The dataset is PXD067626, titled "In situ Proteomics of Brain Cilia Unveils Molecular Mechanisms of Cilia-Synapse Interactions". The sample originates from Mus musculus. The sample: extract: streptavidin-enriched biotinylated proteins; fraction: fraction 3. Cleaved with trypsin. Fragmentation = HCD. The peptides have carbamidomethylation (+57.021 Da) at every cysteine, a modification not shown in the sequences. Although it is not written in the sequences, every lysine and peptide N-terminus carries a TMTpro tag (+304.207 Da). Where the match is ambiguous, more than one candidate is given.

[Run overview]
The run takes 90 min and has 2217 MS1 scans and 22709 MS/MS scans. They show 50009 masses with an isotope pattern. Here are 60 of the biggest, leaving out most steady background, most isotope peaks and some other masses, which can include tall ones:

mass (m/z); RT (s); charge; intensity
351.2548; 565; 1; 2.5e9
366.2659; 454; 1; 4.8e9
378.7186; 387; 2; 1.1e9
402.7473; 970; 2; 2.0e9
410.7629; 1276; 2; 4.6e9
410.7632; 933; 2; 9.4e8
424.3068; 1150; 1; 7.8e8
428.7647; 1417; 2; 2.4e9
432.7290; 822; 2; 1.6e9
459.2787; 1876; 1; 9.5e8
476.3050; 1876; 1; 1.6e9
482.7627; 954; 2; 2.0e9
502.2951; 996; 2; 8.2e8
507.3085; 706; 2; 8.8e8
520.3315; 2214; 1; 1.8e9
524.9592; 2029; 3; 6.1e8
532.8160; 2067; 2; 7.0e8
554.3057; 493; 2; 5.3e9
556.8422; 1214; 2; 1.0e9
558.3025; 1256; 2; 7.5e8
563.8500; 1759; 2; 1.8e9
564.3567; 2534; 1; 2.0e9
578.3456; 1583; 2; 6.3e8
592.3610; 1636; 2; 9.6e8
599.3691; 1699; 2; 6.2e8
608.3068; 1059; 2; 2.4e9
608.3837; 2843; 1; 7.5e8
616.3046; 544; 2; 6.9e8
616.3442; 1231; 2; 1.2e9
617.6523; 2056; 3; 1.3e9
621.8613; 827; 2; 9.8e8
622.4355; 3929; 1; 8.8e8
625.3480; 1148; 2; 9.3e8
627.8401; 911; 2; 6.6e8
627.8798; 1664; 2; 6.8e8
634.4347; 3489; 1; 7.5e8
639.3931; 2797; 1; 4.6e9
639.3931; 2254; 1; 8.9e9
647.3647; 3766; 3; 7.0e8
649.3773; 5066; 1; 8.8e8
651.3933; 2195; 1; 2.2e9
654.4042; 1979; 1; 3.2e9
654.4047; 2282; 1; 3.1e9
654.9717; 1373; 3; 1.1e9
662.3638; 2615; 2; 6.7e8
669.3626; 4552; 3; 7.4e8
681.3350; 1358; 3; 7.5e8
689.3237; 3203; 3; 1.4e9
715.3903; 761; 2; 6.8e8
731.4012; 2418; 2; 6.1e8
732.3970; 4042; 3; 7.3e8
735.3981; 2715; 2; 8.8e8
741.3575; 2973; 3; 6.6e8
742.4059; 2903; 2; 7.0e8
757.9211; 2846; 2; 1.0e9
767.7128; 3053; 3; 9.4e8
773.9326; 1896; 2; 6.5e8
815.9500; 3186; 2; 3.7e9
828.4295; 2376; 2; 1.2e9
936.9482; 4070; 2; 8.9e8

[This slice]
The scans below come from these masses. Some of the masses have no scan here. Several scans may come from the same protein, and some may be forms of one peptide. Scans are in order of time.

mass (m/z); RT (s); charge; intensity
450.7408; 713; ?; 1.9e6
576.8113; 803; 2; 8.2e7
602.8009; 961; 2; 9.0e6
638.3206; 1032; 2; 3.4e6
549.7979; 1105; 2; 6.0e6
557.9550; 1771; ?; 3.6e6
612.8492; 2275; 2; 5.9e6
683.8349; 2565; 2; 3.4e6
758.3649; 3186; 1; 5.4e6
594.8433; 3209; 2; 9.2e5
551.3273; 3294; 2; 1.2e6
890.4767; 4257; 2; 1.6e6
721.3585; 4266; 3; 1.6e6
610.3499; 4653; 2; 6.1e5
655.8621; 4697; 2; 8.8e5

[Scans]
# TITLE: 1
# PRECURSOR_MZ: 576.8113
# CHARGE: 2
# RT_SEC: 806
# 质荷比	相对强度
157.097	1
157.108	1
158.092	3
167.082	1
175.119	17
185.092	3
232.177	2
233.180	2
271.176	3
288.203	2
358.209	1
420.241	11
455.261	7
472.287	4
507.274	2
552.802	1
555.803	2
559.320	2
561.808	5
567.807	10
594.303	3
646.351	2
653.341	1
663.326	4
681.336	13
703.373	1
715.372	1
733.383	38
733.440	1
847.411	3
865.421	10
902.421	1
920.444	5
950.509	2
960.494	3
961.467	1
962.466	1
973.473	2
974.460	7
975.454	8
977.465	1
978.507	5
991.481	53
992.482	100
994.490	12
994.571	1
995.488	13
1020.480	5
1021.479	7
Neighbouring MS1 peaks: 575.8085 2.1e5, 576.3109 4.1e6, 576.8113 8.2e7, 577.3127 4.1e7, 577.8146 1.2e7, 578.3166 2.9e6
Peptide: DSSSPSLR
Reliability: 99%
Protein: Serine/threonine-protein kinase mTOR (Mtor, Q9JLN9)
Peaks accounted for: 157.108 y1-18 | 158.092 y1-17 | 175.119 y1 | 271.176 y2-17 | 288.203 y2 | 358.209 y3-17 | 420.241 b1 | 455.261 y4-17 | 472.287 y4 | 507.274 b2 | 559.320 y5 | 567.807 parent-18^2+ | 594.303 b3 | 646.351 y6 | 653.341 a4 | 663.326 b4-18 | 681.336 b4 | 715.372 y7-18 | 733.383 y7 | 847.411 b6-18 | 865.421 b6 | 950.509 a7 | 960.494 b7-18 | 978.507 b7

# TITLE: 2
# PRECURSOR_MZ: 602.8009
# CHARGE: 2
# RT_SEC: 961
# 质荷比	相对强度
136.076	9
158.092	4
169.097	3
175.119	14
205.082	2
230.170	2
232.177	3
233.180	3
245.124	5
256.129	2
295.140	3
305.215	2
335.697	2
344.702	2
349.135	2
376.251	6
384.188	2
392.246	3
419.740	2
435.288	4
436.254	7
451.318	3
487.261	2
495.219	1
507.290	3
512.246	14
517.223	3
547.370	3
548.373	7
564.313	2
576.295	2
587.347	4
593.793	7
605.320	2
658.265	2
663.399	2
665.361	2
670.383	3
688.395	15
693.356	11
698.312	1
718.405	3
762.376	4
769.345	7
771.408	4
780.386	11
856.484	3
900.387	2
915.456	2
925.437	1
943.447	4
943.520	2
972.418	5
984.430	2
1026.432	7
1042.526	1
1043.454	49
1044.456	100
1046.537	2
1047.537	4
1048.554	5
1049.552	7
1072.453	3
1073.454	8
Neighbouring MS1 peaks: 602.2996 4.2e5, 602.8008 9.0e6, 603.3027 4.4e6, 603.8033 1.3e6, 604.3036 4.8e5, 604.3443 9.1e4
Peptide: MAGESYSR
Reliability: 99%
Protein: Serine/threonine-protein kinase mTOR (Mtor, Q9JLN9)
Peaks accounted for: 136.076 immonium Y | 158.092 y1-17 | 175.119 y1 | 245.124 y2-17 | 305.215 tag ion | 436.254 b1 | 495.219 y4-17 | 507.290 b2 | 512.246 y4 | 564.313 b3 | 593.793 parent-18^2+ | 665.361 a4 | 693.356 b4 | 698.312 y6 | 762.376 b5-18 | 769.345 y7 | 780.386 b5 | 915.456 a6 | 925.437 b6-18 | 943.447 b6

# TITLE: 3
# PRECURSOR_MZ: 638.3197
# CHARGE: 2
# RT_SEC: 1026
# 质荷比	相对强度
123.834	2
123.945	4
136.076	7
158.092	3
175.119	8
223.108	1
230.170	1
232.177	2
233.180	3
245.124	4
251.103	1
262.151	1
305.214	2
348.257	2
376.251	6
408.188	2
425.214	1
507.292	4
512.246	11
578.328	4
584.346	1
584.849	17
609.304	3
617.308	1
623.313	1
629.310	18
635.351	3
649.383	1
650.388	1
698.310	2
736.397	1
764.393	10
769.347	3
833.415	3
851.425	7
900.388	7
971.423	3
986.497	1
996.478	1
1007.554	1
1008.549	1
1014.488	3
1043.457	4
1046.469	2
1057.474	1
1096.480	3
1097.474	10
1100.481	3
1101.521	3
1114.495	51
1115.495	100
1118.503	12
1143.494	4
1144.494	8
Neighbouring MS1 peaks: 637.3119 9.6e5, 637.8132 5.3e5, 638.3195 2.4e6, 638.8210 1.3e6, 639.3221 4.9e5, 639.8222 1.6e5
Against scan 2, the neutral mass is about 71.04 Da heavier. The peaks in common include scan 2's y1, y4, y6 and y7. Shifted by that mass: that scan's b1 to 507.292 (b2 here), b2 to 578.328 (b3 here), b3 to 635.351 (b4 here), b4 to 764.393 (b5 here), b5 to 851.425 (b6 here).
Peptide: AMAGESYSR
Reliability: 99%
Protein: Serine/threonine-protein kinase mTOR (Mtor, Q9JLN9)
Peaks accounted for: 136.076 immonium Y | 158.092 y1-17 | 175.119 y1 | 245.124 y2-17 | 262.151 y2 | 305.214 tag ion | 348.257 a1 | 376.251 b1 | 408.188 y3-17 | 425.214 y3 | 507.292 b2 | 512.246 y4 | 578.328 b3 | 629.310 parent-18^2+ | 635.351 b4 | 698.310 y6 | 736.397 a5 | 764.393 b5 | 769.347 y7 | 833.415 b6-18 | 851.425 b6 | 900.388 y8 | 986.497 a7 | 996.478 b7-18 | 1014.488 b7 | 1101.521 b8

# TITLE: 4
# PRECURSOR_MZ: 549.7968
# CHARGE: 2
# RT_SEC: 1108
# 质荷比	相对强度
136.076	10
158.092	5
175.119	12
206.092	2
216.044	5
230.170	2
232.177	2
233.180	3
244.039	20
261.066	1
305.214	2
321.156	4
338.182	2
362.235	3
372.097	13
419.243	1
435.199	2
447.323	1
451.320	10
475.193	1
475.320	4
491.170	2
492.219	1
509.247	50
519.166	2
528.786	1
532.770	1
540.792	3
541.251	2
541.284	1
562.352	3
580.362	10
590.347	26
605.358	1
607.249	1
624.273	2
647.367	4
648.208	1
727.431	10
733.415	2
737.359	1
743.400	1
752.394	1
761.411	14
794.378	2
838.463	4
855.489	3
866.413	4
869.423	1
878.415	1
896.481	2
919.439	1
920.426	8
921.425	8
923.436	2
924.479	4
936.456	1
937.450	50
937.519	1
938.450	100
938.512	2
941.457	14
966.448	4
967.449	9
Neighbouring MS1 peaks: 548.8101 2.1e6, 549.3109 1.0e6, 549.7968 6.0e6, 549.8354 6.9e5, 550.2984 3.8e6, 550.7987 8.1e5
Peptide: GLDGNYR
Reliability: 99%
Protein: Serine/threonine-protein kinase mTOR (Mtor, Q9JLN9)
Peaks accounted for: 136.076 immonium Y | 158.092 y1-17 | 175.119 y1 | 305.214 tag ion | 321.156 y2-17 | 338.182 y2 | 362.235 b1 | 435.199 y3-17 | 447.323 a2 | 475.320 b2 | 492.219 y4-17 | 509.247 y4 | 540.792 parent-18^2+ | 541.284 parent-17^2+ | 562.352 a3 | 590.347 b3 | 607.249 y5-17 | 624.273 y5 | 647.367 b4 | 733.415 a5 | 737.359 y6 | 743.400 b5-18 | 761.411 b5 | 896.481 a6 | 924.479 b6

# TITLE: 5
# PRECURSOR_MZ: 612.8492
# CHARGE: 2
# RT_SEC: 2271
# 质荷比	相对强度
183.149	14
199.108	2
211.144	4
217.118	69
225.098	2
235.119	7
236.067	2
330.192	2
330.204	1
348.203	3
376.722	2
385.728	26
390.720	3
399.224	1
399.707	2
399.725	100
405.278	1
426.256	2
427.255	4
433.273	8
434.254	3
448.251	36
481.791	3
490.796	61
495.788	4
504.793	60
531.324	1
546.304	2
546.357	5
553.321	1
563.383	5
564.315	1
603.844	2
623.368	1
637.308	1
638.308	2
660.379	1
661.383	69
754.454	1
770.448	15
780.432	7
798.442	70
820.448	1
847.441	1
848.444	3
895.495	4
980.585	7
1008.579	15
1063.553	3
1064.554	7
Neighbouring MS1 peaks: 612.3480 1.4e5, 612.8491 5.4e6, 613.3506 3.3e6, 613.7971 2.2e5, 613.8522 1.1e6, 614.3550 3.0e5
Peptide: QLDHPLPT
Reliability: 99%
Protein: Serine/threonine-protein kinase mTOR (Mtor, Q9JLN9)
Peaks accounted for: 183.149 int. PL-28 | 199.108 y2-18 | 211.144 int. PL | 217.118 y2 | 235.119 int. HP | 330.204 y3 | 348.203 int. HPL | 390.720 b4-18^2+ | 399.725 b4^2+ | 405.278 a1 | 427.255 y4 | 433.273 b1 | 448.251 b5^2+ | 495.788 b6-18^2+ | 504.793 b6^2+ | 546.304 y5-18 | 546.357 b2 | 553.321 b7^2+ | 564.315 y5 | 603.844 parent-18^2+ | 661.383 b3 | 770.448 a4 | 780.432 b4-18 | 798.442 b4 | 895.495 b5 | 980.585 a6 | 1008.579 b6

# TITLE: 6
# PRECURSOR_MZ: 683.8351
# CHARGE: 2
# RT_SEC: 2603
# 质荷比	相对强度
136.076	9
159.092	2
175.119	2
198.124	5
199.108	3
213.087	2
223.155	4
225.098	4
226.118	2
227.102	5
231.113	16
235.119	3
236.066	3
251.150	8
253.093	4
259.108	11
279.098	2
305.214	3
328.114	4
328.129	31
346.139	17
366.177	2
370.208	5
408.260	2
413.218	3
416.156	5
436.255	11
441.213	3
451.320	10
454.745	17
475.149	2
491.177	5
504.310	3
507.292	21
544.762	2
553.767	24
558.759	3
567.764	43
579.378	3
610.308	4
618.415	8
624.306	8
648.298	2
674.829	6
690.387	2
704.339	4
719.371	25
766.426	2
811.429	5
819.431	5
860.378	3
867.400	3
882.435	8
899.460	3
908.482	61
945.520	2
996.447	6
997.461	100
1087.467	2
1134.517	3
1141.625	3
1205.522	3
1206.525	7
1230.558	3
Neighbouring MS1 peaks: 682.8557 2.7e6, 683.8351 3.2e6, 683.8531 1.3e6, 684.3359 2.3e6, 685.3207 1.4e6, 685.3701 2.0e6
Peptide: MAPDYDHLT
Reliability: 99%
Protein: Serine/threonine-protein kinase mTOR (Mtor, Q9JLN9)
Peaks accounted for: 136.076 immonium Y | 213.087 int. PD | 223.155 int. HL-28 | 225.098 int. DH-28 | 251.150 int. HL | 253.093 int. DH | 279.098 int. DY | 305.214 tag ion | 366.177 int. DHL | 370.208 y3 | 408.260 a1 | 416.156 int. YDH | 436.255 b1 | 491.177 int. PDYD | 507.292 b2 | 558.759 b7-18^2+ | 567.764 b7^2+ | 624.306 b8^2+ | 648.298 y5 | 674.829 parent-18^2+ | 719.371 b4 | 860.378 y7 | 882.435 b5 | 997.461 b6 | 1134.517 b7

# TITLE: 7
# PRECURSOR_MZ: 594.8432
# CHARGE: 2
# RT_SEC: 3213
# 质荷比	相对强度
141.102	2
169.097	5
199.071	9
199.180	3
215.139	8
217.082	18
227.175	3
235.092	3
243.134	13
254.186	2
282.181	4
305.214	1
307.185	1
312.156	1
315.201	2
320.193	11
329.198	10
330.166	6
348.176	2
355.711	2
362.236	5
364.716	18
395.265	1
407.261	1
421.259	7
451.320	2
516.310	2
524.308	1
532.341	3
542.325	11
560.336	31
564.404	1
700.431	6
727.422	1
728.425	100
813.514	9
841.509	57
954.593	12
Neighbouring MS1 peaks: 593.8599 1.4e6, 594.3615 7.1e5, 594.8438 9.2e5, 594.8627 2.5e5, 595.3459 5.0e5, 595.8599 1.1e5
Peptide: GPTPAILES
Reliability: 99%
Protein: Serine/threonine-protein kinase mTOR (Mtor, Q9JLN9)
Peaks accounted for: 141.102 int. PA-28 | 169.097 int. PA | 199.180 int. IL-28 | 215.139 int. LE-28 | 217.082 y2-18 | 227.175 int. IL | 235.092 y2 | 243.134 int. LE | 282.181 int. PAI | 305.214 tag ion | 330.166 y3-18 | 348.176 y3 | 362.236 b1 | 395.265 int. PAIL | 524.308 int. PAILE | 532.341 a3 | 542.325 b3-18 | 560.336 b3 | 700.431 a5 | 728.425 b5 | 813.514 a6 | 841.509 b6 | 954.593 b7

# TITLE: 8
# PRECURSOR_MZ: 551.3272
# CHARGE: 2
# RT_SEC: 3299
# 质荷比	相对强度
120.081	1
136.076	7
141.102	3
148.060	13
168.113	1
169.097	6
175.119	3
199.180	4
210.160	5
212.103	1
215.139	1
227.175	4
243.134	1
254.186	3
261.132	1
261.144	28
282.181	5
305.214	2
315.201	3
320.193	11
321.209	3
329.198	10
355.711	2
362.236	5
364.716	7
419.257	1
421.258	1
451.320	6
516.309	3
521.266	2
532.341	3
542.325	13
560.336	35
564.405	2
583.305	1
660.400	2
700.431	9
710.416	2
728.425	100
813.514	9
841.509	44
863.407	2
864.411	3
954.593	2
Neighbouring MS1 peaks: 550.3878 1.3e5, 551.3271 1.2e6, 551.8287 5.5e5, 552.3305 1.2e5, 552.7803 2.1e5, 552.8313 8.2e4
Relative to scan 7, the neutral mass is about 87.03 Da lighter. Recurring here: that scan's b1, b3, b5, b6 and b7. Shifted by that mass: that scan's y2 to 148.060 (y1 here), y3 to 261.144 (y2 here).
Peptide: GPTPAILE
Reliability: 99%
Protein: Serine/threonine-protein kinase mTOR (Mtor, Q9JLN9)
Peaks accounted for: 141.102 int. PA-28 | 148.060 y1 | 169.097 int. PA | 199.180 int. IL-28 | 227.175 int. IL | 243.134 y2-18 | 261.144 y2 | 282.181 int. PAI | 305.214 tag ion | 362.236 b1 | 532.341 a3 | 560.336 b3 | 700.431 a5 | 710.416 b5-18 | 728.425 b5 | 813.514 a6 | 841.509 b6 | 954.593 b7

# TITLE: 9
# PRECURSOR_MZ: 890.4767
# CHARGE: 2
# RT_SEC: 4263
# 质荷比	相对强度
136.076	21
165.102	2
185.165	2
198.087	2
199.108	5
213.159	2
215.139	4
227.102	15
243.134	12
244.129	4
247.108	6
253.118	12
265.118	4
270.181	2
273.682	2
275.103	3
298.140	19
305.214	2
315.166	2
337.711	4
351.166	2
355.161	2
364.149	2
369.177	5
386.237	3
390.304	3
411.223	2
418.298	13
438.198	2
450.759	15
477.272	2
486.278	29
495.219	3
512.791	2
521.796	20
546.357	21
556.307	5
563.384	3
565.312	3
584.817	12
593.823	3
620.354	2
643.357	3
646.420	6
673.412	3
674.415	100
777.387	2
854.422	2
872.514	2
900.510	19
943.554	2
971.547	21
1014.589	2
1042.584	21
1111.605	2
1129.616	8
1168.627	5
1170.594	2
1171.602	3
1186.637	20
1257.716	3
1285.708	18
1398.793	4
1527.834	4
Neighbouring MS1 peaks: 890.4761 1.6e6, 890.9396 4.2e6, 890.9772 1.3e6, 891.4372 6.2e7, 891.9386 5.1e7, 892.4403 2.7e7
Peptide: LQQPEAASGVLEYA
Reliability: 99%
Protein: Serine/threonine-protein kinase mTOR (Mtor, Q9JLN9)
Peaks accounted for: 136.076 immonium Y | 185.165 int. VL-28 | 199.108 int. PE-28 | 213.159 int. VL | 215.139 int. LE-28 | 227.102 int. PE | 243.134 int. LE | 244.129 int. SGV | 253.118 y2 | 270.181 int. GVL | 298.140 int. PEA | 305.214 tag ion | 315.166 int. ASGV | 355.161 int. QPE | 364.149 y3-18 | 369.177 int. PEAA | 390.304 a1 | 418.298 b1 | 546.357 b2 | 646.420 a3 | 674.415 b3 | 872.514 a5 | 900.510 b5 | 943.554 a6 | 971.547 b6 | 1014.589 a7 | 1042.584 b7 | 1111.605 b8-18 | 1129.616 b8 | 1168.627 b9-18 | 1186.637 b9 | 1257.716 a10 | 1285.708 b10 | 1398.793 b11 | 1527.834 b12

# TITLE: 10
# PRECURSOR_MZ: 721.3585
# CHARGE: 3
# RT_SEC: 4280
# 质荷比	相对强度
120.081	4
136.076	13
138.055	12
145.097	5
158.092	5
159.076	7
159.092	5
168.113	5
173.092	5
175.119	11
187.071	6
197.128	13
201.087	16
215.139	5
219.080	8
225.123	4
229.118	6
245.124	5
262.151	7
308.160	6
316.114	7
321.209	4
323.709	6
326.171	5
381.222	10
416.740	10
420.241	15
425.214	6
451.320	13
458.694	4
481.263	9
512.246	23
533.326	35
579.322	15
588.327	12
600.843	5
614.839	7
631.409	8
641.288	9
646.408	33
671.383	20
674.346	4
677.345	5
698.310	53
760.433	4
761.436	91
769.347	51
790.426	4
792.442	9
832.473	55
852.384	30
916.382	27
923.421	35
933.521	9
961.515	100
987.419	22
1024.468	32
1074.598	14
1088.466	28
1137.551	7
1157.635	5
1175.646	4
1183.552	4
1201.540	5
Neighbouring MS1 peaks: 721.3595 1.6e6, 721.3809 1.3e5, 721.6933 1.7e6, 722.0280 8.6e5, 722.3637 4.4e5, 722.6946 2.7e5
Compared with scan 3, the neutral mass is about 886.43 Da heavier. Shared peaks include scan 3's y1, y2, y3, y4, y6 and y7.
Peptide: DLLDAELTAM(+15.99)AGESYSR
Reliability: 99%
Protein: Serine/threonine-protein kinase mTOR (Mtor, Q9JLN9)
Peaks accounted for: 136.076 immonium Y | 145.097 int. TA-28 | 158.092 y1-17 | 159.076 int. DA-28 | 173.092 int. TA | 175.119 y1 | 187.071 int. DA | 197.128 int. LT-18 | 201.087 int. AE | 215.139 int. LT | 219.080 int. AM(+15.99) | 229.118 int. LD | 245.124 y2-17 | 262.151 y2 | 316.114 int. DAE | 420.241 b1 | 425.214 y3 | 458.694 y8^2+ | 512.246 y4 | 533.326 b2 | 641.288 y5 | 646.408 b3 | 698.310 y6 | 761.436 b4 | 769.347 y7 | 832.473 b5 | 852.384 y8-64 | 916.382 y8 | 923.421 y9-64 | 933.521 a6 | 961.515 b6 | 987.419 y9 | 1024.468 y10-64 | 1074.598 b7 | 1088.466 y10 | 1137.551 y11-64 | 1157.635 b8-18 | 1175.646 b8 | 1201.540 y11

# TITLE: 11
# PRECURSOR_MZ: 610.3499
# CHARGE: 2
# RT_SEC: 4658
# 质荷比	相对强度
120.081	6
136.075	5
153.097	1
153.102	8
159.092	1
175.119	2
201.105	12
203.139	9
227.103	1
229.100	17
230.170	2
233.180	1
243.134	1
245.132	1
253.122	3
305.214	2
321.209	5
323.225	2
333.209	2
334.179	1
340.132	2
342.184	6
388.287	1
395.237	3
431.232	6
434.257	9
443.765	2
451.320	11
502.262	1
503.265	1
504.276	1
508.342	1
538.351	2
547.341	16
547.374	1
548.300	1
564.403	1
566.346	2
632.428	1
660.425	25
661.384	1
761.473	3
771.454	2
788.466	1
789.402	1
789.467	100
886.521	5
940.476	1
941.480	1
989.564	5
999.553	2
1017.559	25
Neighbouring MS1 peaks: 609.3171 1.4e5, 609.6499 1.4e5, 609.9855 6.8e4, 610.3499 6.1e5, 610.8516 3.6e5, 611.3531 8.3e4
Peptide: ELLEPMLA
Reliability: 99%
Protein: Serine/threonine-protein kinase mTOR (Mtor, Q9JLN9)
Peaks accounted for: 201.105 int. PM-28 | 203.139 y2 | 227.103 int. EP | 229.100 int. PM | 243.134 int. LE | 245.132 int. ML | 305.214 tag ion | 334.179 y3 | 342.184 int. PML | 431.232 y4 | 434.257 b1 | 547.341 b2 | 632.428 a3 | 660.425 b3 | 761.473 a4 | 771.454 b4-18 | 789.467 b4 | 886.521 b5 | 989.564 a6 | 999.553 b6-18 | 1017.559 b6

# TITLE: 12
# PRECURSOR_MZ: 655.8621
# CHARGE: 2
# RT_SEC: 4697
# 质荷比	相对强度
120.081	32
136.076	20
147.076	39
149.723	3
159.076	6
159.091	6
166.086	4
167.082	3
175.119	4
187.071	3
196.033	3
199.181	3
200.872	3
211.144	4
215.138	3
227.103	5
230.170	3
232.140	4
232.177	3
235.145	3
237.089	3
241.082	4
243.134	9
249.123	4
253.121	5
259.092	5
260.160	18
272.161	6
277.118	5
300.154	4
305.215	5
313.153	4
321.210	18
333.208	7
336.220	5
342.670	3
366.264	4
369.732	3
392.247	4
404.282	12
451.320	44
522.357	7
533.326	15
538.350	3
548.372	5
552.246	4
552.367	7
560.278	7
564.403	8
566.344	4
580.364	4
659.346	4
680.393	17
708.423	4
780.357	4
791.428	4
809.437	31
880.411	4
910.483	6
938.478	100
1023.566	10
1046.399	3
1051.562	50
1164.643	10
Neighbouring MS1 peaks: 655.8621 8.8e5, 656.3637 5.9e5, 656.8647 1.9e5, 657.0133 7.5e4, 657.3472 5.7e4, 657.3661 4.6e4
Peptide: VEFEELLQ
Reliability: 99%
Protein: PDZ domain-containing protein 8 (Pdzd8, B9EJ80)
Peaks accounted for: 120.081 immonium F | 147.076 y1 | 241.082 int. EE-18 | 243.134 y2-17 | 249.123 int. EF-28 | 259.092 int. EE | 260.160 y2 | 277.118 int. EF | 305.215 tag ion | 404.282 b1 | 533.326 b2 | 680.393 b3 | 791.428 b4-18 | 809.437 b4 | 910.483 a5 | 938.478 b5 | 1023.566 a6 | 1051.562 b6 | 1164.643 b7

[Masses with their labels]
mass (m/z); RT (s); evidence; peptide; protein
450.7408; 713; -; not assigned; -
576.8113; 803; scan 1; DSSSPSLR; Mtor
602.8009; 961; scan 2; MAGESYSR; Mtor
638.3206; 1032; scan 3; AMAGESYSR; Mtor
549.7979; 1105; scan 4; GLDGNYR; Mtor
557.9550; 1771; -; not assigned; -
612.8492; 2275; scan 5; QLDHPLPT; Mtor
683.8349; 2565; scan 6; MAPDYDHLT; Mtor
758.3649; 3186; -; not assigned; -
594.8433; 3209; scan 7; GPTPAILES; Mtor
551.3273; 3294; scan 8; GPTPAILE; Mtor
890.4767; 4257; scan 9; LQQPEAASGVLEYA; Mtor
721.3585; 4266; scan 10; DLLDAELTAM(+15.99)AGESYSR; Mtor
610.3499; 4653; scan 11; ELLEPMLA; Mtor
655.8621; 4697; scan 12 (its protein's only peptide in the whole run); VEFEELLQ; Pdzd8 (rests on one peptide)

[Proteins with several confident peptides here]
- Scans 1, 2, 3, 4, 5, 6, 7, 8, 9, 10 and 11: 11 peptides of Serine/threonine-protein kinase mTOR (Mtor, Q9JLN9). These scans cover residues 503-510, 1294-1301, 1407-1415, 1423-1436, 1569-1585, 1684-1691, 2271-2279 and 2391-2397 of its 2549 residues.